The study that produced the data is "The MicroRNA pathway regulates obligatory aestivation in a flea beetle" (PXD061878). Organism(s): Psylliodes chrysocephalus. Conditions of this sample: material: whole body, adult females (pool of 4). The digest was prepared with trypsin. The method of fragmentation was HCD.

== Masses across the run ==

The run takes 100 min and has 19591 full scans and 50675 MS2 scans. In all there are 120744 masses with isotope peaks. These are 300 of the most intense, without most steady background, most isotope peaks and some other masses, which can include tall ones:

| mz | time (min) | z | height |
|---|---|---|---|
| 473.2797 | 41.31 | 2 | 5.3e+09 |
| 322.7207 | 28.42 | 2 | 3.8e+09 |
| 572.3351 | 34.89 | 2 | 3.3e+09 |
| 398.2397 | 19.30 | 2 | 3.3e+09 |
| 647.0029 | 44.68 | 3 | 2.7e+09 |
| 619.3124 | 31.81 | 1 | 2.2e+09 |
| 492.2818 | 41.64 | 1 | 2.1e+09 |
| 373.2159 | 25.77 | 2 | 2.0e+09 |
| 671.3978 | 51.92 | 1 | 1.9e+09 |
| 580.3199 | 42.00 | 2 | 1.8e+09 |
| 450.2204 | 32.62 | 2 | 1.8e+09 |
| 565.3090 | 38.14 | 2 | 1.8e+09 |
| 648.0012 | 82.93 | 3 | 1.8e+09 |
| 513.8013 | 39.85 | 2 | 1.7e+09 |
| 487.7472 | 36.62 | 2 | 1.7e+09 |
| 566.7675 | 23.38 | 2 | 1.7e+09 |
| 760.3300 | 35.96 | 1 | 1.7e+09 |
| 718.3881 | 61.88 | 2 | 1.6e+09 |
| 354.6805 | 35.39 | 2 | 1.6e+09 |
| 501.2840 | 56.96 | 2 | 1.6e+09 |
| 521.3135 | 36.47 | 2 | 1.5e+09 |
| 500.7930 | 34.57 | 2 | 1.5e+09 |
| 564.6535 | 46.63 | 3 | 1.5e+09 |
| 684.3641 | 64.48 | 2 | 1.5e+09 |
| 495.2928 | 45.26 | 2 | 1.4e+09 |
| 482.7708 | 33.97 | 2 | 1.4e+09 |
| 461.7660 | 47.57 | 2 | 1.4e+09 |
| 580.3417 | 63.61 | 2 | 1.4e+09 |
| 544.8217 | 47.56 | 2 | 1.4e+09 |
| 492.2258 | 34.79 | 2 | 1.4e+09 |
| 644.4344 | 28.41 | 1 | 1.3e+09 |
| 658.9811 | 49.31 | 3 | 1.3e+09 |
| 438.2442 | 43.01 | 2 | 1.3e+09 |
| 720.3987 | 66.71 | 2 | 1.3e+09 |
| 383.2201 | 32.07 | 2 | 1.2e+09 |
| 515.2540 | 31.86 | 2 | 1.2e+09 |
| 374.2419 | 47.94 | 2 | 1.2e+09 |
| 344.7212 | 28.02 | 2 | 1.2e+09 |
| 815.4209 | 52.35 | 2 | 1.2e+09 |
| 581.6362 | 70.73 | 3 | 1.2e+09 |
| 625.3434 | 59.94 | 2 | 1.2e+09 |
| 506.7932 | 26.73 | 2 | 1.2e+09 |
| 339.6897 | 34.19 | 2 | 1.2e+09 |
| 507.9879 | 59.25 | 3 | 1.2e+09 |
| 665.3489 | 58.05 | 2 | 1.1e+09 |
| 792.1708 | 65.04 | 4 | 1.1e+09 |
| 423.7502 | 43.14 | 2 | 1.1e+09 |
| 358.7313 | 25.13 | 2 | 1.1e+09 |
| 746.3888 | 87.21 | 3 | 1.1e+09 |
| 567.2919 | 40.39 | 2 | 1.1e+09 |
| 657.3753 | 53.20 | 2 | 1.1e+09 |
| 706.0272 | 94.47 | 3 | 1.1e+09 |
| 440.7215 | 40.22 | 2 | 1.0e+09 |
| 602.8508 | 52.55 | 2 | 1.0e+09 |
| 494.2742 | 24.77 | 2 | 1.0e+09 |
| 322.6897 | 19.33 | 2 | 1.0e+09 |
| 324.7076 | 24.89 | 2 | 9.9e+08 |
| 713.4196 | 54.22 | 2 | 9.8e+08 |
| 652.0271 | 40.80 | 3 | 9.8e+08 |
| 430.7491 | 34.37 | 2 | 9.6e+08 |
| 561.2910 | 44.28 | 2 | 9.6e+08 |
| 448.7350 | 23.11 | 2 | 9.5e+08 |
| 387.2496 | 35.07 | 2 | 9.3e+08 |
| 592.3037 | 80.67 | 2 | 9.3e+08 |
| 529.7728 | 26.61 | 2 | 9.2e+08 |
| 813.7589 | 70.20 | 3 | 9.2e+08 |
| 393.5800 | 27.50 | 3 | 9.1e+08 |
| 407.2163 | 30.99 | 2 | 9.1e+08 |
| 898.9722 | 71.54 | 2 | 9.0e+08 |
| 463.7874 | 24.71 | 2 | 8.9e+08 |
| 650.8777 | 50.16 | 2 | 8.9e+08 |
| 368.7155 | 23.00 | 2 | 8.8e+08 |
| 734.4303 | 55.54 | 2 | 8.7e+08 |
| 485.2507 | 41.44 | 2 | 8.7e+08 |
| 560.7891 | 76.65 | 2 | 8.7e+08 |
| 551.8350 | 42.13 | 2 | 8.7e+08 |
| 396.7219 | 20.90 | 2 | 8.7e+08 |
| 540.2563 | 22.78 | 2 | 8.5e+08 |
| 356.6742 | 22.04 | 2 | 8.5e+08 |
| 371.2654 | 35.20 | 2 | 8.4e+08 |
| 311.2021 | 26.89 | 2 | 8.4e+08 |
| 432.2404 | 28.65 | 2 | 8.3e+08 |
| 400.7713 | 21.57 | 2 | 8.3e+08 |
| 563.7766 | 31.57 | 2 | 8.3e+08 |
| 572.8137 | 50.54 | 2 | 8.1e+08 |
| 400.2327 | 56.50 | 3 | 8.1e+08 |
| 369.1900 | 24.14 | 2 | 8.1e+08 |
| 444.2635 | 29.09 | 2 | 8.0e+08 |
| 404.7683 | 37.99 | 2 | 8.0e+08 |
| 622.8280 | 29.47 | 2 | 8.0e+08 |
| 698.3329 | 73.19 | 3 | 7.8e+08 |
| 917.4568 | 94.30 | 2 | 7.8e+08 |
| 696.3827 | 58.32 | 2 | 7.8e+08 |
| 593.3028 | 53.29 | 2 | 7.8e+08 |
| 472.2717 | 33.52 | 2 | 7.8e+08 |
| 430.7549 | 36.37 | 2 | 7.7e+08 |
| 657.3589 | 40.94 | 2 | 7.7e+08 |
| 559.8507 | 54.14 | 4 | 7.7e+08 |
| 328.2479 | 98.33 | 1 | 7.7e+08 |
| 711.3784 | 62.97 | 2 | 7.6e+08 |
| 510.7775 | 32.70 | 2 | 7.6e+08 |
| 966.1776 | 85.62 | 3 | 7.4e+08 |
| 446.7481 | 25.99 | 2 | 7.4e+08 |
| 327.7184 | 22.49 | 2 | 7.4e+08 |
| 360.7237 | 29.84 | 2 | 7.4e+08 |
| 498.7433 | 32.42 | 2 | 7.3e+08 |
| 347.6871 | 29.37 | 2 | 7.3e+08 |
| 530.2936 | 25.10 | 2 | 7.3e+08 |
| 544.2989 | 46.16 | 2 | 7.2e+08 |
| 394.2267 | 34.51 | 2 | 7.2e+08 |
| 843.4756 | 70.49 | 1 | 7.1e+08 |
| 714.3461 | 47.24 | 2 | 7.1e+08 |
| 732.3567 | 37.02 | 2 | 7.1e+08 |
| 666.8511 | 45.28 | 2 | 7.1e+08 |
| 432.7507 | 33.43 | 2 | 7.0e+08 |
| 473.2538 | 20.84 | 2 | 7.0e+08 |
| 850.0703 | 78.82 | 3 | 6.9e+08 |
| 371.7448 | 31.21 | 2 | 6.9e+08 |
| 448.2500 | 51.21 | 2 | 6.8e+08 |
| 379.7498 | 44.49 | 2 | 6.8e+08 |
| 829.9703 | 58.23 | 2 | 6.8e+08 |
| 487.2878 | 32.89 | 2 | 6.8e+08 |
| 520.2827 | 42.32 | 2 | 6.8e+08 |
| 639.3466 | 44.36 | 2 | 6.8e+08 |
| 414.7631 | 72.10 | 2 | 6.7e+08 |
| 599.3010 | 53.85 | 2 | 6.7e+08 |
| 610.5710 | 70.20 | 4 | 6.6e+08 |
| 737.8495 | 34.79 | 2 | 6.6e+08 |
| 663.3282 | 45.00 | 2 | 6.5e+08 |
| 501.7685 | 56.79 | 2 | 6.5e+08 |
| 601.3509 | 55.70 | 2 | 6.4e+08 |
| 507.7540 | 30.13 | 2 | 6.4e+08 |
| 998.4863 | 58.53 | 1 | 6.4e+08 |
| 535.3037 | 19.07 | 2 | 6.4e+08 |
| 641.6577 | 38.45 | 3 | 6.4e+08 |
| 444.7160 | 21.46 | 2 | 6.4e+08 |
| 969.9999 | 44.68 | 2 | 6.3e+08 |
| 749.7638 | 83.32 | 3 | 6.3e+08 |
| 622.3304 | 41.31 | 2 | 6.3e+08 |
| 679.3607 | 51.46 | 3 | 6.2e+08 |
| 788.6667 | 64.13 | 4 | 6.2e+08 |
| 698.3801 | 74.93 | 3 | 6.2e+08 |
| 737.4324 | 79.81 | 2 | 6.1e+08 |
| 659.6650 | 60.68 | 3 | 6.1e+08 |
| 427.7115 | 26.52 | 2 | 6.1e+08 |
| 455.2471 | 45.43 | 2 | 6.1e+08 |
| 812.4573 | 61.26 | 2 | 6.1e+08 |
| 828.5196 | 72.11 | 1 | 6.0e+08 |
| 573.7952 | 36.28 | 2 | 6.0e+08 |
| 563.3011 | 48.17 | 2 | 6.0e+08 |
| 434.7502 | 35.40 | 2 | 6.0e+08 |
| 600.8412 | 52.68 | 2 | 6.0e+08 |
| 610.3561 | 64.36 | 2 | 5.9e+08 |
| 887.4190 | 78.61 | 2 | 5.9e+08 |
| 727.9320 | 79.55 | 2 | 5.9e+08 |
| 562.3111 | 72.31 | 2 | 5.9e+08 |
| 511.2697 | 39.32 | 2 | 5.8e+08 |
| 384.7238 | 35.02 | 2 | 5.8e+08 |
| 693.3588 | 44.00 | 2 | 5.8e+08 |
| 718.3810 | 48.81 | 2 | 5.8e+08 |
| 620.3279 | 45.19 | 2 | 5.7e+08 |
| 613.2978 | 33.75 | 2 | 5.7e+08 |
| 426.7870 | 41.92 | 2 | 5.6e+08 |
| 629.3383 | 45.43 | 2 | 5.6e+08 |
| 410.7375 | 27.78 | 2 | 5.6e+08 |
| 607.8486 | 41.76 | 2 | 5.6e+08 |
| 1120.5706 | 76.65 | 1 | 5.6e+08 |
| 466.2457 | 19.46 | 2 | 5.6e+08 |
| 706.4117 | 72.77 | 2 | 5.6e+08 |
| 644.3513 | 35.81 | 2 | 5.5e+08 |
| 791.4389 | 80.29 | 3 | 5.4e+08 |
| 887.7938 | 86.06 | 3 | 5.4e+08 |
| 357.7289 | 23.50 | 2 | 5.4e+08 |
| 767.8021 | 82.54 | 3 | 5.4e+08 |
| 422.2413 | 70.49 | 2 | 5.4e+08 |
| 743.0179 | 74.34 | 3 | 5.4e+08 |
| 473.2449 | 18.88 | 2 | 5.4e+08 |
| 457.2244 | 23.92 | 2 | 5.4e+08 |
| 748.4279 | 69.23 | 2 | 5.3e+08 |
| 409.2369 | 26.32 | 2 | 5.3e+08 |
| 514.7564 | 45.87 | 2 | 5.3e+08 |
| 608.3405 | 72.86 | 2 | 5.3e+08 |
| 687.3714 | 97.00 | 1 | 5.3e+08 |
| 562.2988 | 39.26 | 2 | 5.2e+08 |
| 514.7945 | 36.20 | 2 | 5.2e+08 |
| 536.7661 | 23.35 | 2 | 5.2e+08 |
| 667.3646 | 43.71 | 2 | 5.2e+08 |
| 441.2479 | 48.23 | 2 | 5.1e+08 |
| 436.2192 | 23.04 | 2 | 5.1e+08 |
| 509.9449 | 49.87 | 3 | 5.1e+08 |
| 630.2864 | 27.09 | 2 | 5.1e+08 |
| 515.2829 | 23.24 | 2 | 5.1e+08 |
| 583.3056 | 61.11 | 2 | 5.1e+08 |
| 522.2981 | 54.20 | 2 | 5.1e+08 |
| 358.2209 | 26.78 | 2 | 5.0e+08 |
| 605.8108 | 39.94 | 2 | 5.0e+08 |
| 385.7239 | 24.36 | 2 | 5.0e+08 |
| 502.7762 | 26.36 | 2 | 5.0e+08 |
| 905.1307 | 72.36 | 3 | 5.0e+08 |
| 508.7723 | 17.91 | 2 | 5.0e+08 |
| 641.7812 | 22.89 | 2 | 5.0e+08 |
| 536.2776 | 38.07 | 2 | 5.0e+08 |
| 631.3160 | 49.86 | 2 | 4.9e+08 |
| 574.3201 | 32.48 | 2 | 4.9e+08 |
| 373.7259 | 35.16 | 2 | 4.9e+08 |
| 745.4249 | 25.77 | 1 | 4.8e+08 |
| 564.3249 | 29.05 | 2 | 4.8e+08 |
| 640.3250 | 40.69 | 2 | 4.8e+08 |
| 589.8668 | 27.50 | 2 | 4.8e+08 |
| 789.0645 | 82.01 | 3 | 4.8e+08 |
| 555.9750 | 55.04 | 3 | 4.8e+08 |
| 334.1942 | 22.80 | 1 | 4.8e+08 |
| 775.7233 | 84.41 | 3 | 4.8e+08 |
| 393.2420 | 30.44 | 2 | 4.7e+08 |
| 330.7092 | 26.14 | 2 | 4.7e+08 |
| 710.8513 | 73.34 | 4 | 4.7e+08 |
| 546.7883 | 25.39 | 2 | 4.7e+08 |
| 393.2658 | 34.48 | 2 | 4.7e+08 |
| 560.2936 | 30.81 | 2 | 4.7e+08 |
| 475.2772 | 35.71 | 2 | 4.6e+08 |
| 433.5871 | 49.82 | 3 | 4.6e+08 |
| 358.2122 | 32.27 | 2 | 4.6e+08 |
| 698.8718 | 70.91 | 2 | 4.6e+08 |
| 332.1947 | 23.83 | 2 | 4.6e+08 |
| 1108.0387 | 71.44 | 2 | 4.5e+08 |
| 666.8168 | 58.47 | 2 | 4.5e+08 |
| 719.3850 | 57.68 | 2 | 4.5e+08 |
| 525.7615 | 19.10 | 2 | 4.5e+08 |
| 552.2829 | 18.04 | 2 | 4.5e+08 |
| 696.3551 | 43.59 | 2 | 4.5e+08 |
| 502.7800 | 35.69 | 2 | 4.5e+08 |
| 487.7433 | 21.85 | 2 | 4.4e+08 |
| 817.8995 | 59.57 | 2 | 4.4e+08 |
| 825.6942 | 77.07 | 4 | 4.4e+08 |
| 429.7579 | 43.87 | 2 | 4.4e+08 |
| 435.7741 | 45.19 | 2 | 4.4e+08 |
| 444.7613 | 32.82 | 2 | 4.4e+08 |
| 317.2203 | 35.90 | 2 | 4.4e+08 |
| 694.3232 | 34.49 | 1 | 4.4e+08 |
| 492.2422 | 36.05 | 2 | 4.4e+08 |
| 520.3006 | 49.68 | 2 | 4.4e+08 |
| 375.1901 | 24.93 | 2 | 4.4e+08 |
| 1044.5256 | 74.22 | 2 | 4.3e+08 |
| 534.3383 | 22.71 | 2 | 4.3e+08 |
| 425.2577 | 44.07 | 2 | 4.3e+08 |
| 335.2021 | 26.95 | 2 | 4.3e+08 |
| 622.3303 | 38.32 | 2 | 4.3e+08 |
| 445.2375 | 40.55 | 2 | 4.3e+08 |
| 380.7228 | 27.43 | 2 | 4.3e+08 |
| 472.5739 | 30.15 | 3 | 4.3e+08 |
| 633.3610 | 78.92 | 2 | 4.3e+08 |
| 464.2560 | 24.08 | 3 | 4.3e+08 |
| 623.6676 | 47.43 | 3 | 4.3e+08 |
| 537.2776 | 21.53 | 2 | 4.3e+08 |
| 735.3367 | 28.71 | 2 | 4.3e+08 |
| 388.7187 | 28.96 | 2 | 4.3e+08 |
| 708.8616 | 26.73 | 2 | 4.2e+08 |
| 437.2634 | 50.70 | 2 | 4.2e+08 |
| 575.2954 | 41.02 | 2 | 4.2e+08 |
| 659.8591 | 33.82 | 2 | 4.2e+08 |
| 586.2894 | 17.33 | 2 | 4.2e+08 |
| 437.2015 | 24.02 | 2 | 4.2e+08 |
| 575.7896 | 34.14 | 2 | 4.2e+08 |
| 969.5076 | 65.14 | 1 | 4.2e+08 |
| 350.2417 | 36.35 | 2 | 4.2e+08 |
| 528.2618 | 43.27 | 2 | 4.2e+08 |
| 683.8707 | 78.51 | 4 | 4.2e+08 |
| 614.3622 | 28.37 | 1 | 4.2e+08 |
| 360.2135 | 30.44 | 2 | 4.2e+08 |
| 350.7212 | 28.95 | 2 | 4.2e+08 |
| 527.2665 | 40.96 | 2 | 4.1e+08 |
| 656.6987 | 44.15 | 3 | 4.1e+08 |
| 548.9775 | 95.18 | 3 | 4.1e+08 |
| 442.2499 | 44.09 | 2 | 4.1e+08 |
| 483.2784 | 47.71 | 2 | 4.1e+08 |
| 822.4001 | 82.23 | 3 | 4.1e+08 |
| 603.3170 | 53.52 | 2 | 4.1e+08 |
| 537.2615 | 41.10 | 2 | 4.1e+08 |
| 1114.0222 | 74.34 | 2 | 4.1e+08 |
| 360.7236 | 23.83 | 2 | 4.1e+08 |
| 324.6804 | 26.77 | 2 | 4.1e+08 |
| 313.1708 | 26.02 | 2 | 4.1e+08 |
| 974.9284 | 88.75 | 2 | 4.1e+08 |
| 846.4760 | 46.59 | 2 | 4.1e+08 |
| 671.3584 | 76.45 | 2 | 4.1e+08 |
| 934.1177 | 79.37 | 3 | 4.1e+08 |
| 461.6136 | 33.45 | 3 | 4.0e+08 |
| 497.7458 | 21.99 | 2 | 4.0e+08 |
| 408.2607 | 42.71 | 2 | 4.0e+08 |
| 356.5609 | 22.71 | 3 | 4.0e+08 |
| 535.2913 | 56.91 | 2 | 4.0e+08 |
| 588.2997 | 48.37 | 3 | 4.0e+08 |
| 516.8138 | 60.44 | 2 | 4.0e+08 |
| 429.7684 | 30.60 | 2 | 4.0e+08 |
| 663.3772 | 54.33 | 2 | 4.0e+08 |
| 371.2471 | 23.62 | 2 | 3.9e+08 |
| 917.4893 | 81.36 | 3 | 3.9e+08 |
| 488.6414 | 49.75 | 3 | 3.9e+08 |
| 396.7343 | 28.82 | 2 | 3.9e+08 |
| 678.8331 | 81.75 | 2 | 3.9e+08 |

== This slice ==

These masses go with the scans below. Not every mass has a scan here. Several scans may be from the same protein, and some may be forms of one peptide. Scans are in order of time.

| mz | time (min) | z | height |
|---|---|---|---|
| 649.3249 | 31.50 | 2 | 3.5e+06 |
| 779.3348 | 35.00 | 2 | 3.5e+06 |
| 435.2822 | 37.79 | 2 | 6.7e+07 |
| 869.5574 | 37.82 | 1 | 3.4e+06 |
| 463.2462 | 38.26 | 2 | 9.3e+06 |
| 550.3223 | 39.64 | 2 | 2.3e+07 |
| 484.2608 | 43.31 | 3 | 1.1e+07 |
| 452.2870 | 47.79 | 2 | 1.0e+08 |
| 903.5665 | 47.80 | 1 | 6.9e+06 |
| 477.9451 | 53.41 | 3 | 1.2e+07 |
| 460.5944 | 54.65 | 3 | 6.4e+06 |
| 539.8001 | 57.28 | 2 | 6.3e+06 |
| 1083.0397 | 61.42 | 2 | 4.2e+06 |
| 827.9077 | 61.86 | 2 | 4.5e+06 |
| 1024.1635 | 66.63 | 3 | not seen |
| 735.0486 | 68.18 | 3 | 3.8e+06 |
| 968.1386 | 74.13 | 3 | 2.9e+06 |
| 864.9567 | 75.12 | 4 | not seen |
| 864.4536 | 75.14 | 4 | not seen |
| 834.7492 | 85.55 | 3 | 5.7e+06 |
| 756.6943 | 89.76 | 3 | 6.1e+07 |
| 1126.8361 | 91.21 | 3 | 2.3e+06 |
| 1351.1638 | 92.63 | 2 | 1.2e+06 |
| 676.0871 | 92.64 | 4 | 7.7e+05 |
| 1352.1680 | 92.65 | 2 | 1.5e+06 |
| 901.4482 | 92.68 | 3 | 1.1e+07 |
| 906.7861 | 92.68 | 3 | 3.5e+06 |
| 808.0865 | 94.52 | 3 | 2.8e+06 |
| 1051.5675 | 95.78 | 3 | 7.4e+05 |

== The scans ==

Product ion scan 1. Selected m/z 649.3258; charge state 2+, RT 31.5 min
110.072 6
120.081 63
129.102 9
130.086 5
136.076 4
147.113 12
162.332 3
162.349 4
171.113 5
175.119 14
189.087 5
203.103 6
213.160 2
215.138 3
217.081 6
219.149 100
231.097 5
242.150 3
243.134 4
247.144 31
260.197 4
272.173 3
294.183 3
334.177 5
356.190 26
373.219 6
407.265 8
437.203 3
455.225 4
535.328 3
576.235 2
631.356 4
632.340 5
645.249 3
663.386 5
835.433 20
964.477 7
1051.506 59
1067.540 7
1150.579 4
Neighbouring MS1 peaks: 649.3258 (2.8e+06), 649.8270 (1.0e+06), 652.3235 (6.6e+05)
Annotation:
- 147.113: y1 +K
- 260.197: y2 +I
- 407.265: y3 +F
- 535.328: y4 +Q
- 663.386: y5 +Q
- 835.433: y7 +GD
- 964.477: y8 +E
- 1051.506: y9 +S
- 1150.579: y10 +V
- 247.144: b2 +FV
- 334.177: b3 +S
- 129.102: y1-18
- 130.086: y1-17
- 219.149: a2
- 189.087: int. SE-28
- 217.081: int. SE
- 120.081: Imm-F
Peptide call: FVSEGDQQFIK (almost certain)
Source protein: Programmed cell death protein 4 (PSYICH_LOCUS12890, A0A9P0D8A5)

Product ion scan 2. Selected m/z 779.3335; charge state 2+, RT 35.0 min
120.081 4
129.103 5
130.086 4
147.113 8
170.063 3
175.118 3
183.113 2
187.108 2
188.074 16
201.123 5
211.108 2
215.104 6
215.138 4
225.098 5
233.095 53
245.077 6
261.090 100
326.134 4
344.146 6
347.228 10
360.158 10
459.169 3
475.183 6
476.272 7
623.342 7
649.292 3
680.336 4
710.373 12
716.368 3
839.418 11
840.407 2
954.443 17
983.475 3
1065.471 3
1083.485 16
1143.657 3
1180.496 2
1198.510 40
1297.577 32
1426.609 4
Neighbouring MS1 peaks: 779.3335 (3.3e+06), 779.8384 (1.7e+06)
Annotation:
- 147.113: y1 +K
- 347.228: y3 +TV
- 476.272: y4 +E
- 623.342: y5 +F
- 710.373: y6 +S
- 839.418: y7 +E
- 954.443: y8 +D
- 1083.485: y9 +E
- 1198.510: y10 +D
- 1297.577: y11 +V
- 649.292: y11^2
- 1426.609: y12 +E
- 261.090: b2 +ME
- 360.158: b3 +V
- 475.183: b4 +D
- 129.103: y1-18
- 130.086: y1-17
- 1065.471: y9-18
- 1180.496: y10-18
- 233.095: a2
- 183.113: int. TV-18
- 187.108: int. VD-28
- 201.123: int. TV
- 215.104: int. VD
- 245.077: int. DE
- 326.134: int. EVD-18
- 344.146: int. EVD
- 459.169: int. VDED
- 120.081: Imm-F
Peptide call: MEVDEDESFETVK (almost certain)
Source protein: Pre-mRNA-processing factor 39 (PSYICH_LOCUS14912, A0A9P0D548)

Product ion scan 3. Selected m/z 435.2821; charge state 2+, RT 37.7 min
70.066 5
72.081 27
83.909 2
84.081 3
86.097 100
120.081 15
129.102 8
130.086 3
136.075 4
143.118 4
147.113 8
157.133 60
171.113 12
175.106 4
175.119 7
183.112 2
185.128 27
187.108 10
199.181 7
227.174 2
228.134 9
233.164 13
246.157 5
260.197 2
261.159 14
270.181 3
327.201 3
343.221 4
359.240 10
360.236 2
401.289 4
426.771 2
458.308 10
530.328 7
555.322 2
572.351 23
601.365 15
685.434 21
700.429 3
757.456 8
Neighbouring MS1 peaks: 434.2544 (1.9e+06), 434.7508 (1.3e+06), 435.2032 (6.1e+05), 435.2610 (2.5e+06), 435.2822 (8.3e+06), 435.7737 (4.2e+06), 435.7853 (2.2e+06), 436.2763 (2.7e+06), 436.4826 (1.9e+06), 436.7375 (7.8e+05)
Annotation:
- 175.119: y1 +R
- 246.157: y2 +A
- 359.240: y3 +L
- 458.308: y4 +V
- 572.351: y5 +N
- 685.434: y6 +I
- 343.221: y6^2
- 185.128: b2 +AI
- 555.322: y5-17
- 157.133: a2
- 426.771: prec-17^2
- 199.181: int. II-28
- 227.174: int. II
- 228.134: int. IN
- 327.201: int. INV
- 72.081: Imm-V
- 86.097: Imm-L/I
Peptide call: AIINVLAR (almost certain)
Source protein: Annexin (PSYICH_LOCUS1839, A0A9P0G8K2)
Likely interfering peptide: LGVAELIR/2 at m/z 435.77, with b2 171.113, b3 270.181, y3 401.289, y4 530.328, y5 601.365, y7 757.456

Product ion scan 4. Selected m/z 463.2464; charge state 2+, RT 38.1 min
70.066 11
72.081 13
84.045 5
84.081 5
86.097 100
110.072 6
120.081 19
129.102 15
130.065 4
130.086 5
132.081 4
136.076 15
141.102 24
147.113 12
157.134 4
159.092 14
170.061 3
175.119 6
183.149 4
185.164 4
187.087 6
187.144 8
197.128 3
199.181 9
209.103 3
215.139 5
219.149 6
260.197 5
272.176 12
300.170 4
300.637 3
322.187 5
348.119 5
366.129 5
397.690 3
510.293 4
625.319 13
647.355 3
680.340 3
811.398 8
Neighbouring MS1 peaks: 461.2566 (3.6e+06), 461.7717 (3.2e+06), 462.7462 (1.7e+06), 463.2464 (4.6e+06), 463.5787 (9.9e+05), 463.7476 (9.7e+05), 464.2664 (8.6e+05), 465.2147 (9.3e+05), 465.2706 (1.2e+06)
Annotation:
- 147.113: y1 +K
- 260.197: y2 +I
- 510.293: y4 +SY
- 625.319: y5 +D
- 811.398: y6 +W
- 300.170: b2 +LW
- 129.102: y1-18
- 130.086: y1-17
- 397.690: y6-17^2
- 272.176: a2
- 348.119: int. DSY-18
- 366.129: int. DSY
- 84.081: Imm-K-17
- 86.097: Imm-L/I
- 136.076: Imm-Y
- 159.092: Imm-W
Peptide call: LWDSYIK isolated at M+1 (almost certain)
Source protein: Pre-mRNA-processing factor 39 (PSYICH_LOCUS14912, A0A9P0D548)

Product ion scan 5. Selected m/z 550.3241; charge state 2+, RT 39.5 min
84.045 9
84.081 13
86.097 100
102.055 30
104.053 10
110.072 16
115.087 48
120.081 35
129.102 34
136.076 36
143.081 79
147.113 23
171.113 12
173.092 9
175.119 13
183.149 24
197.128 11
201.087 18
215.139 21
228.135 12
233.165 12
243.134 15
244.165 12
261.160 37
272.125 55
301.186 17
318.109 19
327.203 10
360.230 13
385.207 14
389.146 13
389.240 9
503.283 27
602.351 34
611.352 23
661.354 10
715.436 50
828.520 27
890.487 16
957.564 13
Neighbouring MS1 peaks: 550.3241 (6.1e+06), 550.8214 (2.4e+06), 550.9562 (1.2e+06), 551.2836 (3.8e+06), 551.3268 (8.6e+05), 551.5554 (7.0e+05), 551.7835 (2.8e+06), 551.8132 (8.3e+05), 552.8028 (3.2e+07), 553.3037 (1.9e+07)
Annotation:
- 147.113: y1 +K
- 389.240: y3 +LE
- 503.283: y4 +N
- 602.351: y5 +V
- 715.436: y6 +L
- 828.520: y7 +I
- 957.564: y8 +E
- 143.081: b2 +AA
- 272.125: b3 +E
- 385.207: b4 +I
- 129.102: y1-18
- 115.087: a2
- 173.092: int. AE-28
- 201.087: int. AE
- 215.139: int. EI-28
- 228.135: int. NL
- 243.134: int. EI
- 327.203: int. LVN
- 84.045: Imm-E-18
- 84.081: Imm-K-17
- 86.097: Imm-L/I
- 102.055: Imm-E
Peptide call: AAEILVNLEK (almost certain)
Source protein: Pre-mRNA-processing factor 39 (PSYICH_LOCUS14912, A0A9P0D548)

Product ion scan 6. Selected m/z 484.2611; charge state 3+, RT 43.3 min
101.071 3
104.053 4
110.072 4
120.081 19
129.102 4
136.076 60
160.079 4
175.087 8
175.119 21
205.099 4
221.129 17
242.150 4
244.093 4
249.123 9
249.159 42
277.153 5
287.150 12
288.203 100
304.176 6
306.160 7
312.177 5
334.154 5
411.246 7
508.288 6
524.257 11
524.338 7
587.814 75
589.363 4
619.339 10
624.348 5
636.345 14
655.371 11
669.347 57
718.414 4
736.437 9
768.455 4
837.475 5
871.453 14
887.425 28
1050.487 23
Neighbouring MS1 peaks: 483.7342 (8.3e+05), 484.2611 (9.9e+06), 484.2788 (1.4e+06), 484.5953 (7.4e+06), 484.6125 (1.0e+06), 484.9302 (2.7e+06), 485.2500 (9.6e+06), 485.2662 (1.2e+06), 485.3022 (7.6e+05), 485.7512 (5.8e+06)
Annotation:
- 175.119: y1 +R
- 288.203: y2 +L
- 871.453: y7
- 587.814: y9^2 +FR
- 669.347: y10^2 +Y
- 277.153: b2 +LY
- 249.159: a2
- 304.176: int. FR
- 120.081: Imm-F
- 136.076: Imm-Y
Peptide call: LYFRPLEEDLR (almost certain)
Source protein: Annexin (PSYICH_LOCUS1839, A0A9P0G8K2)

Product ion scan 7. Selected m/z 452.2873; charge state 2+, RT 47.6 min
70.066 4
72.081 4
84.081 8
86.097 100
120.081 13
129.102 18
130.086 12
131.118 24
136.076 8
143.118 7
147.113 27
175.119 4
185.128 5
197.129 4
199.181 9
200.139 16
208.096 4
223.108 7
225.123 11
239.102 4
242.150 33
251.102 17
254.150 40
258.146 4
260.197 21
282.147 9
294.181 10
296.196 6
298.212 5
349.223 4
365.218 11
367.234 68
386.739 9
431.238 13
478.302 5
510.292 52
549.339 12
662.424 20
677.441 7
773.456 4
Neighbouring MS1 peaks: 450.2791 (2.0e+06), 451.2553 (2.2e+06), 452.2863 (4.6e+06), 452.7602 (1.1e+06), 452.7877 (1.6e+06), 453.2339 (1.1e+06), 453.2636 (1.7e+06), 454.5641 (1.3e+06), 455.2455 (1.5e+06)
Annotation:
- 147.113: y1 +K
- 294.181: y2 +F
- 365.218: y3 +A
- 478.302: y4 +I
- 549.339: y5 +A
- 662.424: y6 +I
- 242.150: b2 +LQ
- 129.102: y1-18
- 130.086: y1-17
- 773.456: y7-17
- 225.123: b2-17
- 185.128: int. IA
- 298.212: int. IAI
- 84.081: Imm-K-17
- 86.097: Imm-L/I
- 120.081: Imm-F
Peptide call: LQIAIAFK (almost certain)
Source protein: Annexin (PSYICH_LOCUS1839, A0A9P0G8K2)

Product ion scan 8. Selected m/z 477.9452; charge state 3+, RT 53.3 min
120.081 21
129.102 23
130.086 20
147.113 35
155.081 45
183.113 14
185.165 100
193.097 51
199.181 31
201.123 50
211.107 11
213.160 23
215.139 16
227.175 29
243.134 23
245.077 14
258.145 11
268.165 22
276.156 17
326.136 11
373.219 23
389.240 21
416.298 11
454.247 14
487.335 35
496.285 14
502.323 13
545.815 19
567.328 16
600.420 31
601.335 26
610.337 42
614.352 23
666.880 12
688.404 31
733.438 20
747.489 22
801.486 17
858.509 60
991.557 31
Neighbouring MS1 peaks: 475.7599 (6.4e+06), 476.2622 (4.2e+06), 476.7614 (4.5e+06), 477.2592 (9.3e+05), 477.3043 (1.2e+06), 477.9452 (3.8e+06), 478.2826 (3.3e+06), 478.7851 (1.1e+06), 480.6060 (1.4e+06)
Annotation:
- 147.113: y1 +K
- 416.298: y3 +LR
- 487.335: y4 +A
- 600.420: y5 +L
- 747.489: y6 +F
- 991.557: y8 +DE
- 496.285: y8^2
- 545.815: y9^2 +V
- 610.337: y10^2 +E
- 666.880: y11^2 +I
- 213.160: b2 +VI
- 129.102: y1-18
- 130.086: y1-17
- 601.335: y10-18^2
- 185.165: a2
- 215.139: int. IE-28
- 243.134: int. IE
- 245.077: int. DE
- 120.081: Imm-F
Peptide call: VIEVDEFLALRK (almost certain)
Source protein: Pre-mRNA-processing factor 39 (PSYICH_LOCUS14912, A0A9P0D548)

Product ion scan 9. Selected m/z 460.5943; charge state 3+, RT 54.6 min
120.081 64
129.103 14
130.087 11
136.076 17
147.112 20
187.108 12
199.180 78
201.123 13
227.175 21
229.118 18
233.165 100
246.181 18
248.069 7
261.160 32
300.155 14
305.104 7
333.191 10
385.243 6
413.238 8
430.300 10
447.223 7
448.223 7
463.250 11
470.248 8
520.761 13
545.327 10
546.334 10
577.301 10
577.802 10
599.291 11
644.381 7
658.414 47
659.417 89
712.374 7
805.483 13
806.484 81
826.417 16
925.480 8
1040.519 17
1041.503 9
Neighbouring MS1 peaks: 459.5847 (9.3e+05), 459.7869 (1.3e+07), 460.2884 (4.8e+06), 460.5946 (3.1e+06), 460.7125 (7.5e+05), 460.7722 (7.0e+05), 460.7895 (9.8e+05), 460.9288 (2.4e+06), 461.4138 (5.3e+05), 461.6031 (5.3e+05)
Annotation:
- 147.112: y1 +K
- 333.191: y2 +W
- 470.248: y3 +H
- 599.291: y4 +E
- 712.374: y5 +L
- 826.417: y6 +N
- 925.480: y7 +V
- 463.250: y7^2
- 1040.519: y8 +D
- 520.761: y8^2
- 577.301: y9^2 +I
- 227.175: b2 +LL
- 129.103: y1-18
- 130.087: y1-17
- 199.180: a2
- 577.802: y9^2+i
Peptide call: LLIDVNLEHWK (almost certain)
Source protein: RNA-binding protein 25 (PSYICH_LOCUS531, A0A9P0G6B7)

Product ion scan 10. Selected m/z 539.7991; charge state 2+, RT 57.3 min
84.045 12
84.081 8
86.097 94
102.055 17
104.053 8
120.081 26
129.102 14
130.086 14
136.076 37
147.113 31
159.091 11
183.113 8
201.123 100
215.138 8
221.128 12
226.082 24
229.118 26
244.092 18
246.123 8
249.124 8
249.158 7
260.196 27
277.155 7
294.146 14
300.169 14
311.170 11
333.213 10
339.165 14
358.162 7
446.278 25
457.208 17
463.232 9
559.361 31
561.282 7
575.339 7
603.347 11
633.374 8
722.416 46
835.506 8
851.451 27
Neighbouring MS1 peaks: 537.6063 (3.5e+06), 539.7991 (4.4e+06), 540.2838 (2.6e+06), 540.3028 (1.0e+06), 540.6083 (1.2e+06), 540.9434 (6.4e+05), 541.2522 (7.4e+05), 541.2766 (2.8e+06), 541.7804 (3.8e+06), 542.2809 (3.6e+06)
Annotation:
- 147.113: y1 +K
- 260.196: y2 +L
- 446.278: y3 +W
- 559.361: y4 +L
- 722.416: y5 +Y
- 835.506: y6 +L
- 244.092: b2 +EN
- 129.102: y1-18
- 130.086: y1-17
- 226.082: b2-18
- 339.165: b3-18
- 102.055: a1
- 249.158: int. LY-28
- 277.155: int. LY
- 300.169: int. LW
- 463.232: int. YLW
- 84.045: Imm-E-18
- 84.081: Imm-K-17
- 86.097: Imm-L/I
- 136.076: Imm-Y
- 159.091: Imm-W
Peptide call: ENLYLWLK (almost certain)
Source protein: Torsin (PSYICH_LOCUS9608, A0A9P0D169)

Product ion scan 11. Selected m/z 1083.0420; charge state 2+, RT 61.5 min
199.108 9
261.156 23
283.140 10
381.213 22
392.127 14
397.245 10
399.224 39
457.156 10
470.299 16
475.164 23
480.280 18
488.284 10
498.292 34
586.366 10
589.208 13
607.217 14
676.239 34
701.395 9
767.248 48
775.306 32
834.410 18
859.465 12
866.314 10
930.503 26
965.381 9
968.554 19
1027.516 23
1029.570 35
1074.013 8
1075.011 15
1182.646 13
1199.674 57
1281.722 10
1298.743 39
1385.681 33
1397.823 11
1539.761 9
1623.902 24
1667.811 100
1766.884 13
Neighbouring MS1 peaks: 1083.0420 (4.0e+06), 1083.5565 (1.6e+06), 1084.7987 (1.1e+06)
Annotation:
- 586.366: y5
- 701.395: y6 +D
- 1027.516: y9 +PND
- 1385.681: y12 +PFN
- 1667.811: y15 +PAN
- 834.410: y15^2
- 1766.884: y16 +V
- 199.108: b2 +TP
- 399.224: b4 +TV
- 498.292: b5 +V
- 381.213: b4-18
- 480.280: b5-18
- 859.465: b9-18
- 470.299: a5
- 283.140: int. PAN
- 397.245: int. PTVV
Peptide call: TPTVVPANPFNPNDDAQVLR (highly likely)
Source protein: Annexin (PSYICH_LOCUS1839, A0A9P0G8K2)

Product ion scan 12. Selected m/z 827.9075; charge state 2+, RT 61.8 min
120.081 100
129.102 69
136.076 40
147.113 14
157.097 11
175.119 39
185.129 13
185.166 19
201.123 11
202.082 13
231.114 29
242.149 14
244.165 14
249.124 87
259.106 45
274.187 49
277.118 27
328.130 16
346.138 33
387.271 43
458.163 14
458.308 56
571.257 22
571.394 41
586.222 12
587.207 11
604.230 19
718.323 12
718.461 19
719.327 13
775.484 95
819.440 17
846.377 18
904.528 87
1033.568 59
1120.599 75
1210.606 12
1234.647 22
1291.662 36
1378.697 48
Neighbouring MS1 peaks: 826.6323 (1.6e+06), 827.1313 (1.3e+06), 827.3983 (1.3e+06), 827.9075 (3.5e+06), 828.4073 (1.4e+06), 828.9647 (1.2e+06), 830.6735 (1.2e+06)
Annotation:
- 175.119: y1 +R
- 274.187: y2 +V
- 387.271: y3 +I
- 458.308: y4 +A
- 571.394: y5 +L
- 718.461: y6 +F
- 775.484: y7 +G
- 904.528: y8 +E
- 1033.568: y9 +E
- 1120.599: y10 +S
- 1234.647: y11 +N
- 1291.662: y12 +G
- 1378.697: y13 +S
- 277.118: b2 +EF
- 259.106: b2-18
- 346.138: b3-18
- 604.230: b6-18
- 249.124: a2
- 185.129: int. LA
- 202.082: int. NS
- 120.081: Imm-F
Peptide call: EFSGNSEEGFLAIVR (almost certain)
Source protein: Annexin (PSYICH_LOCUS1839, A0A9P0G8K2)

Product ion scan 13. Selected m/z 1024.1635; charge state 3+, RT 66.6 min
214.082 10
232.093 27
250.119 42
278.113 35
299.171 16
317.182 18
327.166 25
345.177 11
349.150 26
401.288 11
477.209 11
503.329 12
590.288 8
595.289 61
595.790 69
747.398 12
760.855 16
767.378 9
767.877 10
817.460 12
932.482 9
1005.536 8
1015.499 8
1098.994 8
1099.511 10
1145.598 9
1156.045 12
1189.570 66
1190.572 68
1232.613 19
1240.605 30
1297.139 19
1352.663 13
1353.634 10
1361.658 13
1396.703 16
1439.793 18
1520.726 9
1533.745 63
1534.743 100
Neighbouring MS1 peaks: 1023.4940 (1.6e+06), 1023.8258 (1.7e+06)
Annotation:
- 503.329: y4
- 747.398: y6 +ED
- 1145.598: y10
- 1232.613: y11 +S
- 1098.994: y18^2
- 1240.605: y21^2 +GLI
- 1297.139: y22^2 +L
- 1396.703: y24^2 +AQ
- 278.113: b2 +NY
- 349.150: b3 +A
- 477.209: b4 +Q
- 590.288: b5 +L
- 1352.663: y23-17^2
- 250.119: a2
- 299.171: int. QLG
Peptide call: NYAQLGLIFHEYEQMSGNNIEDSIKR isolated at M+1 (highly likely)
Source protein: Annexin (PSYICH_LOCUS1839, A0A9P0G8K2)

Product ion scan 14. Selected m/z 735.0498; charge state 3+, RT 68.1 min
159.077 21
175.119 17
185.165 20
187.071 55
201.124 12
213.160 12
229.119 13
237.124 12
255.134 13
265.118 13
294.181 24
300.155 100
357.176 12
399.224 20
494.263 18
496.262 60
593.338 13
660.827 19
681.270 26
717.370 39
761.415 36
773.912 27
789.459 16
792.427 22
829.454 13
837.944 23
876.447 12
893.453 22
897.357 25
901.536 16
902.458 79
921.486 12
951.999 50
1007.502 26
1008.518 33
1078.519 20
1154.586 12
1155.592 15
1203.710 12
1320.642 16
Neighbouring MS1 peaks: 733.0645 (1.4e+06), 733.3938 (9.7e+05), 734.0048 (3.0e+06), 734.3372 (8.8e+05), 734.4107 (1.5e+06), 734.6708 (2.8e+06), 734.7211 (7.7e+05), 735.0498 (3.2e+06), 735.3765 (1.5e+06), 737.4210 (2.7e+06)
Annotation:
- 175.119: y1 +R
- 496.262: y4 +PSH
- 761.415: y6 +HK
- 876.447: y7 +D
- 1078.519: y9 +AM
- 1320.642: y11 +EI
- 660.827: y11^2
- 717.370: y12^2 +I
- 773.912: y13^2 +L
- 837.944: y14^2 +Q
- 951.999: y16^2 +VE
- 187.071: b2 +DA
- 300.155: b3 +L
- 399.224: b4 +V
- 159.077: a2
- 185.165: int. LV-28
- 201.124: int. VE-28
- 213.160: int. LV
- 229.119: int. VE
- 357.176: int. VEQ
Peptide call: DALVEQLIEIAMDHKPSHR isolated at M+1 (almost certain)
Source protein: Programmed cell death protein 4 (PSYICH_LOCUS12890, A0A9P0D8A5)

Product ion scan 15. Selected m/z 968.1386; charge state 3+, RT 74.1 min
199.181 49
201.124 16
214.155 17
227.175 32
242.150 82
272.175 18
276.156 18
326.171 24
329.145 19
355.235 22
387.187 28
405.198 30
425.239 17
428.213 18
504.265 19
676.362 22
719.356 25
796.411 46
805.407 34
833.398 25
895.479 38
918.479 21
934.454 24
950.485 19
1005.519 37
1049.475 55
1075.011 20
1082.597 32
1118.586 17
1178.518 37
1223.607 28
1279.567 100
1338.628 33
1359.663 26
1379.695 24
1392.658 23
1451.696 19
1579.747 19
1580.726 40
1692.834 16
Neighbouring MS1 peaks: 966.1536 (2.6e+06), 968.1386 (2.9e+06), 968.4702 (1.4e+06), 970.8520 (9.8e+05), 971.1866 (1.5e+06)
Annotation:
- 276.156: y2 +EK
- 405.198: y3 +E
- 504.265: y4 +V
- 719.356: y6 +SQ
- 833.398: y7 +N
- 934.454: y8 +T
- 1049.475: y9 +D
- 1178.518: y10 +E
- 1279.567: y11 +T
- 1392.658: y12 +I
- 1580.726: y14 +GM
- 1338.628: y24^2
- 227.175: b2 +II
- 796.411: b7
- 895.479: b8 +V
- 1223.607: b11 +VND
- 1379.695: b13 +VG
- 387.187: y3-18
- 199.181: a2
- 1451.696: prec^2
- 326.171: int. PEV
- 329.145: int. VND
- 425.239: int. PEVV
- 428.213: int. VVND
Peptide call: IIEDPEVVVNDVGMITEDTNSQVEEK (almost certain)
Source protein: Pre-mRNA-processing factor 39 (PSYICH_LOCUS14912, A0A9P0D548)

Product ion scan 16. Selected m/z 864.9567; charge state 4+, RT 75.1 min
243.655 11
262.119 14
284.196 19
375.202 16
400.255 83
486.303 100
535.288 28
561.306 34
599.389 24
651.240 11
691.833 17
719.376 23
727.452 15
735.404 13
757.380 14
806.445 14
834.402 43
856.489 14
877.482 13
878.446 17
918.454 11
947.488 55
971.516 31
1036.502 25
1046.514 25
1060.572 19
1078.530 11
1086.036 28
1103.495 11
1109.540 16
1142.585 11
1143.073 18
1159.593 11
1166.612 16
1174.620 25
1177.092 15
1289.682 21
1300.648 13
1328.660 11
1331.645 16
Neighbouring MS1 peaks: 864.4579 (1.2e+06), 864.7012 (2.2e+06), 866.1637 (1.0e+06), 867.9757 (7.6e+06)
Annotation:
- 486.303: y4
- 243.655: y4^2
- 599.389: y5 +I
- 727.452: y6 +Q
- 856.489: y7 +E
- 971.516: y8 +D
- 1036.502: b18^2
- 1086.036: b19^2 +V
- 1142.585: b20^2 +L
- 1177.092: b21-18^2
- 284.196: int. AVL
Peptide call: KVEPIVLEYFENGDTHEAVLSIDEQIPLTR isolated at M+2 (highly likely)
Source protein: Programmed cell death protein 4 (PSYICH_LOCUS12890, A0A9P0D8A5)

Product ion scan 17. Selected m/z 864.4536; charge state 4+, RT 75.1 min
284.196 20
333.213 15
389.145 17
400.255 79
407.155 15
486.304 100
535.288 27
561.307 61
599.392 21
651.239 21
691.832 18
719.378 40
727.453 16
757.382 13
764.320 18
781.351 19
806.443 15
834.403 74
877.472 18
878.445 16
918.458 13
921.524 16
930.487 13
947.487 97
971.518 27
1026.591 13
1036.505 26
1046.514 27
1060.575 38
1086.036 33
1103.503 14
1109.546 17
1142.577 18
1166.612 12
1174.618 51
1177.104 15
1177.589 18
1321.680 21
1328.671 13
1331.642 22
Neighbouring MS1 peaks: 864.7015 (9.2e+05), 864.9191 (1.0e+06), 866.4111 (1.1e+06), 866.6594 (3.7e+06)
Annotation:
- 486.304: y4
- 599.392: y5 +I
- 727.453: y6 +Q
- 971.518: y8 +DE
- 1036.505: b18^2
- 1086.036: b19^2 +V
- 1142.577: b20^2 +L
- 1177.104: b21-18^2
- 1177.589: b21-17^2
- 284.196: int. AVL
Peptide call: KVEPIVLEYFENGDTHEAVLSIDEQIPLTR (highly likely)
Source protein: Programmed cell death protein 4 (PSYICH_LOCUS12890, A0A9P0D8A5)

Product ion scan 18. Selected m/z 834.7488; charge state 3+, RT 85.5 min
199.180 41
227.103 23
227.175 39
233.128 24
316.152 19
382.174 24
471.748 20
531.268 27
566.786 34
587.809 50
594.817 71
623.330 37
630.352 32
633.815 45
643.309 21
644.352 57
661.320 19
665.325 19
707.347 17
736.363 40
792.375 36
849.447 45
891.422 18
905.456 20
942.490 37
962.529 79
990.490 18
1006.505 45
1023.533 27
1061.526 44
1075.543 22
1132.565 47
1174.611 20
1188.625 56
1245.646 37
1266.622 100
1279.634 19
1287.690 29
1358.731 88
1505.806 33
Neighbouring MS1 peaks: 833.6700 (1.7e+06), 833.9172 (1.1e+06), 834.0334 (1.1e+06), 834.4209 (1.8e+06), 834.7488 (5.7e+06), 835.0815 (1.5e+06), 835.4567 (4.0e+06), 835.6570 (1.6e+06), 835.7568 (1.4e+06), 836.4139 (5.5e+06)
Annotation:
- 792.375: y7
- 905.456: y8 +I
- 1006.505: y9 +T
- 1266.622: y11 +PY
- 633.815: y11^2
- 707.347: y12^2 +F
- 661.320: b6
- 643.309: b6-18
- 316.152: int. ISD
Peptide call: EMTSVLISDLFPYTINESDISK (highly likely)
Source protein: Programmed cell death protein 4 (PSYICH_LOCUS12890, A0A9P0D8A5)

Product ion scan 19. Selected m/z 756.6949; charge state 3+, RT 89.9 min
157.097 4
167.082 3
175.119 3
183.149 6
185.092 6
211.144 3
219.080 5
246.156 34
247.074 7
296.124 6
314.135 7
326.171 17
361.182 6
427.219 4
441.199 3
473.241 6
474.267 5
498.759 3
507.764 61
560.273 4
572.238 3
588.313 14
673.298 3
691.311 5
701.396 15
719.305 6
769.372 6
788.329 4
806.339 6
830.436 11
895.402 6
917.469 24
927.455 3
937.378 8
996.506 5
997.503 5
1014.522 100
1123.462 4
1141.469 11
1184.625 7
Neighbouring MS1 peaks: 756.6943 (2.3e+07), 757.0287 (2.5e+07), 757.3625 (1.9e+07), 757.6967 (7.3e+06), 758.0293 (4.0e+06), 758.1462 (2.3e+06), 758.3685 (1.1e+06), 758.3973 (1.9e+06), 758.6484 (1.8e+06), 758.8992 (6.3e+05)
Annotation: -
Peptide call: no reliable match

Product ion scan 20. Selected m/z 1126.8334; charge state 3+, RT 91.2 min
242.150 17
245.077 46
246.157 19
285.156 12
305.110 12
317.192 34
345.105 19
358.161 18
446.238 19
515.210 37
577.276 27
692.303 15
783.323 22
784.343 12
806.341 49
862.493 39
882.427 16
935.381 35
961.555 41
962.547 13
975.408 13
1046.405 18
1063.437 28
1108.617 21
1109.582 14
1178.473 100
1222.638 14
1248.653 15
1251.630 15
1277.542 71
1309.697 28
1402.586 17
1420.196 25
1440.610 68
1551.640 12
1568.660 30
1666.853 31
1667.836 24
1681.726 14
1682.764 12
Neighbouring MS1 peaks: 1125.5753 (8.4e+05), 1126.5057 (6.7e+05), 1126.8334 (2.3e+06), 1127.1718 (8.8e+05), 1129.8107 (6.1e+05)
Annotation:
- 246.157: y2 +AR
- 317.192: y3 +A
- 446.238: y4 +E
- 577.276: y5 +M
- 692.303: y6 +D
- 806.341: y7 +N
- 935.381: y8 +E
- 1063.437: y9 +Q
- 1178.473: y10 +D
- 1277.542: y11 +V
- 1440.610: y12 +Y
- 1568.660: y13 +Q
- 1681.726: y14 +L
- 285.156: b3 +AVN
- 515.210: b5 +DD
- 975.408: b9
- 1046.405: y9-17
- 1551.640: y13-17
- 1402.586: b13-18
- 242.150: int. LQ
- 345.105: int. NDD
Peptide call: AVNDDPTDFTGWTYLLQYVDQENDMEAAR isolated at M+1 (almost certain)
Source protein: Pre-mRNA-processing factor 39 (PSYICH_LOCUS14912, A0A9P0D548)

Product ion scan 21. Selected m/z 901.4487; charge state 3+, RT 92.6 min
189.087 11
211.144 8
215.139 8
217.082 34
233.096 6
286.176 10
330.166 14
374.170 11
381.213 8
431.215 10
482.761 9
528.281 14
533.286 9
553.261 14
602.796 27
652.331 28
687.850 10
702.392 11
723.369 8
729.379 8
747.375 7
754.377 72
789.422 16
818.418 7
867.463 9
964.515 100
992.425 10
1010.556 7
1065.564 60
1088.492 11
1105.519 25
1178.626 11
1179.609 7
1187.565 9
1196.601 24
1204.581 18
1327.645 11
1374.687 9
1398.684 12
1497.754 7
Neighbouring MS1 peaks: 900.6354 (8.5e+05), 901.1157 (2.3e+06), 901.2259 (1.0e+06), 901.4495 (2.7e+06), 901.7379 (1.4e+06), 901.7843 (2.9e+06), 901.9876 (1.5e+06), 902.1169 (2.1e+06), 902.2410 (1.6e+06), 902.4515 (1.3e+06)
Annotation:
- 381.213: y3 +YAK
- 528.281: y4 +F
- 754.377: y6 +PE
- 867.463: y7 +L
- 964.515: y8 +P
- 482.761: y8^2
- 1065.564: y9 +T
- 533.286: y9^2
- 1196.601: y10 +M
- 1327.645: y11 +M
- 1398.684: y12 +A
- 1497.754: y13 +V
- 217.082: b2 +SE
- 330.166: b3 +L
- 431.215: b4 +T
- 992.425: b9
- 1105.519: b10 +L
- 1204.581: b11 +V
- 1374.687: b13 +VA
- 1088.492: b10-17
- 1187.565: b11-17
- 189.087: a2
- 211.144: int. PL
- 215.139: int. LT
- 233.096: int. MT
- 374.170: int. PEF
- 747.375: int. PLPEFY
Peptide call: SELTGNFENLVVAMMTPLPEFYAK isolated at M+1 (almost certain)
Source protein: Annexin (PSYICH_LOCUS1839, A0A9P0G8K2)

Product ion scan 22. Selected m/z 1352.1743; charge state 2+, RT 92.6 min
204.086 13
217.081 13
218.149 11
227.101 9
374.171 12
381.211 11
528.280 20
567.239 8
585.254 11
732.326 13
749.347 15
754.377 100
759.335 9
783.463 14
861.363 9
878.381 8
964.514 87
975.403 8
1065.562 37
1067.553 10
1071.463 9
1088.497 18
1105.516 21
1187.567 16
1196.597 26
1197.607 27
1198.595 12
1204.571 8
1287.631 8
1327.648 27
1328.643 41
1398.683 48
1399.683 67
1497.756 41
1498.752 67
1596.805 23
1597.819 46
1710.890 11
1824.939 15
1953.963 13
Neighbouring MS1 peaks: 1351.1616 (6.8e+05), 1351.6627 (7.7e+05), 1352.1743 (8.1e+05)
Annotation:
- 218.149: y2 +AK
- 381.211: y3 +Y
- 528.280: y4 +F
- 754.377: y6 +PE
- 964.514: y8 +PL
- 1065.562: y9 +T
- 1196.597: y10 +M
- 1327.648: y11 +M
- 1398.683: y12 +A
- 1497.756: y13 +V
- 1596.805: y14 +V
- 217.081: b2 +SE
- 749.347: b7
- 878.381: b8 +E
- 1105.516: b10 +NL
- 1204.571: b11 +V
- 585.254: b6-17
- 732.326: b7-17
- 861.363: b8-17
- 975.403: b9-17
- 1088.497: b10-17
- 1187.567: b11-17
- 227.101: int. PE
- 374.171: int. PEF
- 1197.607: y10+i
- 1328.643: y11+i
- 1399.683: y12+i
- 1498.752: y13+i
- 1597.819: y14+i
Peptide call: SELTGNFENLVVAMMTPLPEFYAK isolated at M+2 (highly likely)
Source protein: Annexin (PSYICH_LOCUS1839, A0A9P0G8K2)

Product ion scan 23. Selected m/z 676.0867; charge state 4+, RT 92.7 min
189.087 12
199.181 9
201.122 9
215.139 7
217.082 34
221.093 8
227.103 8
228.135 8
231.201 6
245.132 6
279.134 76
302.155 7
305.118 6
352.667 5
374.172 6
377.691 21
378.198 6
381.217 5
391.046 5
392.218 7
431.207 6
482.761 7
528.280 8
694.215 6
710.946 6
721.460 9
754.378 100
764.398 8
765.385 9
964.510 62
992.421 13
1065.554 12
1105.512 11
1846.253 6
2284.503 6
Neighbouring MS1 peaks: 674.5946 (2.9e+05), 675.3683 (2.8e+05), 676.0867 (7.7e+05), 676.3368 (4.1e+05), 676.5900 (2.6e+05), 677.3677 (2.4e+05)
Annotation:
- 381.217: y3 +YAK
- 528.280: y4 +F
- 754.378: y6 +PE
- 377.691: y6^2
- 964.510: y8 +PL
- 482.761: y8^2
- 1065.554: y9 +T
- 217.082: b2 +SE
- 431.207: b4 +LT
- 992.421: b9
- 1105.512: b10 +L
- 201.122: y2-17
- 189.087: a2
- 215.139: int. LT
- 227.103: int. PE
- 228.135: int. NL
- 374.172: int. PEF
Peptide call: SELTGNFENLVVAMMTPLPEFYAK (highly likely)
Source protein: Annexin (PSYICH_LOCUS1839, A0A9P0G8K2)

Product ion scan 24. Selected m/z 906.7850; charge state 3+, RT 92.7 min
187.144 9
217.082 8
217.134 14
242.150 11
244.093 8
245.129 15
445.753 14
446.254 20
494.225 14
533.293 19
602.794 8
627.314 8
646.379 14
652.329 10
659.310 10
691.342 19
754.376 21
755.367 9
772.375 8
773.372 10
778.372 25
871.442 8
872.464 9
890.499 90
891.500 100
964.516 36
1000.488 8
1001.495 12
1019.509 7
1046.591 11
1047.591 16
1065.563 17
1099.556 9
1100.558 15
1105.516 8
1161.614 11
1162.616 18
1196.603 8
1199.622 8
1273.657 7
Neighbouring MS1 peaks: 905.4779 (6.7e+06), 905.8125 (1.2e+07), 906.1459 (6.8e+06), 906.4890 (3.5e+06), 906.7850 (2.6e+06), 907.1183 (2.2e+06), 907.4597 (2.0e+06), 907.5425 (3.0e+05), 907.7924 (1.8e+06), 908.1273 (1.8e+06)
Annotation:
- 754.376: y6
- 964.516: y8 +PL
- 1065.563: y9 +T
- 1196.603: y10 +M
- 217.082: b2 +SE
- 1105.516: b10
Peptide call: SELTGNFENLVVAM[Oxidation]MTPLPEFYAK isolated at M+1 (highly likely)
Source protein: Annexin (PSYICH_LOCUS1839, A0A9P0G8K2)

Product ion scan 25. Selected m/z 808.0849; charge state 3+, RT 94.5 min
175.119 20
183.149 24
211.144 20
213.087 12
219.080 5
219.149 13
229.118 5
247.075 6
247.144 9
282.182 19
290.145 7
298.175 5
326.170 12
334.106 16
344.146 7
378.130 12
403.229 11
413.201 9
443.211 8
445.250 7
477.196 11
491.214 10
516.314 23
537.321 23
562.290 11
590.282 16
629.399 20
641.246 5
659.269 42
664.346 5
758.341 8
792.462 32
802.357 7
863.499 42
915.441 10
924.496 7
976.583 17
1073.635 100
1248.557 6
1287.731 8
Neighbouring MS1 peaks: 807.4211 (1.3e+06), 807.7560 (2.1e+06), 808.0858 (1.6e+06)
Annotation:
- 175.119: y1 +R
- 290.145: y2 +D
- 403.229: y3 +L
- 516.314: y4 +I
- 629.399: y5 +I
- 792.462: y6 +Y
- 863.499: y7 +A
- 976.583: y8 +L
- 1073.635: y9 +P
- 537.321: y9^2
- 1287.731: y11 +DV
- 247.144: b2 +VF
- 477.196: b4 +DD
- 590.282: b5 +L
- 802.357: b7 +PD
- 915.441: b8 +I
- 219.149: a2
- 562.290: a5
- 183.149: int. LP-28
- 211.144: int. LP
- 213.087: int. PD
- 219.080: int. SM
- 229.118: int. DL
- 247.075: int. MD
- 282.182: int. PLA
- 326.170: int. DLP
- 334.106: int. SMD
- 344.146: int. DDL
- 378.130: int. FDD
- 413.201: int. PDIS
- 491.214: int. FDDL
- 659.269: int. PDISMD
Peptide call: VFDDLPDISMDVPLAYIILDR isolated at M+2 (almost certain)
Source protein: Programmed cell death protein 4 (PSYICH_LOCUS12890, A0A9P0D8A5)

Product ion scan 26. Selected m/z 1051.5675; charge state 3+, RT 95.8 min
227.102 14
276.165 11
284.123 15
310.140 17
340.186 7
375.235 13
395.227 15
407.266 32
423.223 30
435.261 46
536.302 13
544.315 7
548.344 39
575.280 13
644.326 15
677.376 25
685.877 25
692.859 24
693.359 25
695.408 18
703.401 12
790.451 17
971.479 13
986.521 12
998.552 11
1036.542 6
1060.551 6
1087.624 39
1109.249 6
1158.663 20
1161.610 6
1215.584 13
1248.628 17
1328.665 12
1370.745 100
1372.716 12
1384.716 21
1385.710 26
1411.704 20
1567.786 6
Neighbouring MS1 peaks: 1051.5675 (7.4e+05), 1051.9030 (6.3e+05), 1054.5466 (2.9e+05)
Annotation:
- 677.376: y6
- 790.451: y7 +L
- 1087.624: y10 +PTV
- 544.315: y10^2
- 1158.663: y11 +A
- 1370.745: y13 +PD
- 685.877: y13^2
- 575.280: b5
- 986.521: b9
- 1215.584: b11 +ND
- 1328.665: b12 +L
- 284.123: int. PDA
Peptide call: AFENLLANLNDLILDIPDAPTVLGNFIAR (highly likely)
Source protein: Programmed cell death protein 4 (PSYICH_LOCUS12890, A0A9P0D8A5)

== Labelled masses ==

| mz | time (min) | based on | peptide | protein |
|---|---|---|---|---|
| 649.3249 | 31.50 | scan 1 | FVSEGDQQFIK | Programmed cell death protein 4 (A0A9P0D8A5) |
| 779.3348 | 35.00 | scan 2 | MEVDEDESFETVK | Pre-mRNA-processing factor 39 (A0A9P0D548) |
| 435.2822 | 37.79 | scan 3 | AIINVLAR | Annexin (A0A9P0G8K2) |
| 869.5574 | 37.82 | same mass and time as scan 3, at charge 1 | AIINVLAR | Annexin (A0A9P0G8K2) |
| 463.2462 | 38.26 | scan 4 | LWDSYIK isolated at M+1 | Pre-mRNA-processing factor 39 (A0A9P0D548) |
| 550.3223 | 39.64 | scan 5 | AAEILVNLEK | Pre-mRNA-processing factor 39 (A0A9P0D548) |
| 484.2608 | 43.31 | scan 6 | LYFRPLEEDLR | Annexin (A0A9P0G8K2) |
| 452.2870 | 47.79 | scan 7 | LQIAIAFK | Annexin (A0A9P0G8K2) |
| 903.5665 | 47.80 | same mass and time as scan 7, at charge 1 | LQIAIAFK | Annexin (A0A9P0G8K2) |
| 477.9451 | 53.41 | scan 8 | VIEVDEFLALRK | Pre-mRNA-processing factor 39 (A0A9P0D548) |
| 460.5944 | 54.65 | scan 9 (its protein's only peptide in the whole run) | LLIDVNLEHWK | RNA-binding protein 25 (A0A9P0G6B7) (rests on one peptide) |
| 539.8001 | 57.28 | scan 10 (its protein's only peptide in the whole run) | ENLYLWLK | Torsin (A0A9P0D169) (rests on one peptide) |
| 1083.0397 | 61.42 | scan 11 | TPTVVPANPFNPNDDAQVLR | Annexin (A0A9P0G8K2) |
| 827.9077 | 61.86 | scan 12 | EFSGNSEEGFLAIVR | Annexin (A0A9P0G8K2) |
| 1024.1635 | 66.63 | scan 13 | NYAQLGLIFHEYEQMSGNNIEDSIKR isolated at M+1 | Annexin (A0A9P0G8K2) |
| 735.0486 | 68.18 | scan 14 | DALVEQLIEIAMDHKPSHR isolated at M+1 | Programmed cell death protein 4 (A0A9P0D8A5) |
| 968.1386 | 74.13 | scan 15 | IIEDPEVVVNDVGMITEDTNSQVEEK | Pre-mRNA-processing factor 39 (A0A9P0D548) |
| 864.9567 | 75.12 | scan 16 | KVEPIVLEYFENGDTHEAVLSIDEQIPLTR isolated at M+2 | Programmed cell death protein 4 (A0A9P0D8A5) |
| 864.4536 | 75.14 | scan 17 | KVEPIVLEYFENGDTHEAVLSIDEQIPLTR | Programmed cell death protein 4 (A0A9P0D8A5) |
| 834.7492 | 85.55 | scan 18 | EMTSVLISDLFPYTINESDISK | Programmed cell death protein 4 (A0A9P0D8A5) |
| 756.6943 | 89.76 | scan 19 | unknown | - |
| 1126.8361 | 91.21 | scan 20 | AVNDDPTDFTGWTYLLQYVDQENDMEAAR isolated at M+1 | Pre-mRNA-processing factor 39 (A0A9P0D548) |
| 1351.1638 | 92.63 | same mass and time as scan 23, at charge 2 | SELTGNFENLVVAMMTPLPEFYAK | Annexin (A0A9P0G8K2) |
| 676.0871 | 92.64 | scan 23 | SELTGNFENLVVAMMTPLPEFYAK | Annexin (A0A9P0G8K2) |
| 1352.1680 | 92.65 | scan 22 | SELTGNFENLVVAMMTPLPEFYAK isolated at M+2 | Annexin (A0A9P0G8K2) |
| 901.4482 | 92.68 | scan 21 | SELTGNFENLVVAMMTPLPEFYAK isolated at M+1 | Annexin (A0A9P0G8K2) |
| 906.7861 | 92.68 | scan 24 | SELTGNFENLVVAM[Oxidation]MTPLPEFYAK isolated at M+1 | Annexin (A0A9P0G8K2) |
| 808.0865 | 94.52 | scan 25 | VFDDLPDISMDVPLAYIILDR isolated at M+2 | Programmed cell death protein 4 (A0A9P0D8A5) |
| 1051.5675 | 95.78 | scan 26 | AFENLLANLNDLILDIPDAPTVLGNFIAR | Programmed cell death protein 4 (A0A9P0D8A5) |

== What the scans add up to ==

- Scans 1, 14, 16, 17, 18, 25 and 26: 6 peptides of Programmed cell death protein 4 (PSYICH_LOCUS12890, A0A9P0D8A5). These scans cover residues 137-166, 168-237, 378-398 and 425-435 of its 441 residues.
- Scans 2, 4, 5, 8, 15 and 20: 6 peptides of Pre-mRNA-processing factor 39 (PSYICH_LOCUS14912, A0A9P0D548). These scans cover residues 104-129, 139-151, 567-595, 684-690, 735-746 and 921-930 of its 1185 residues.
- Scans 3, 6, 7, 11, 12, 13, 21, 22, 23 and 24: 7 peptides of Annexin (PSYICH_LOCUS1839, A0A9P0G8K2). These scans cover residues 171-190, 202-209, 216-223, 236-259, 297-307 and 367-407 of its 484 residues.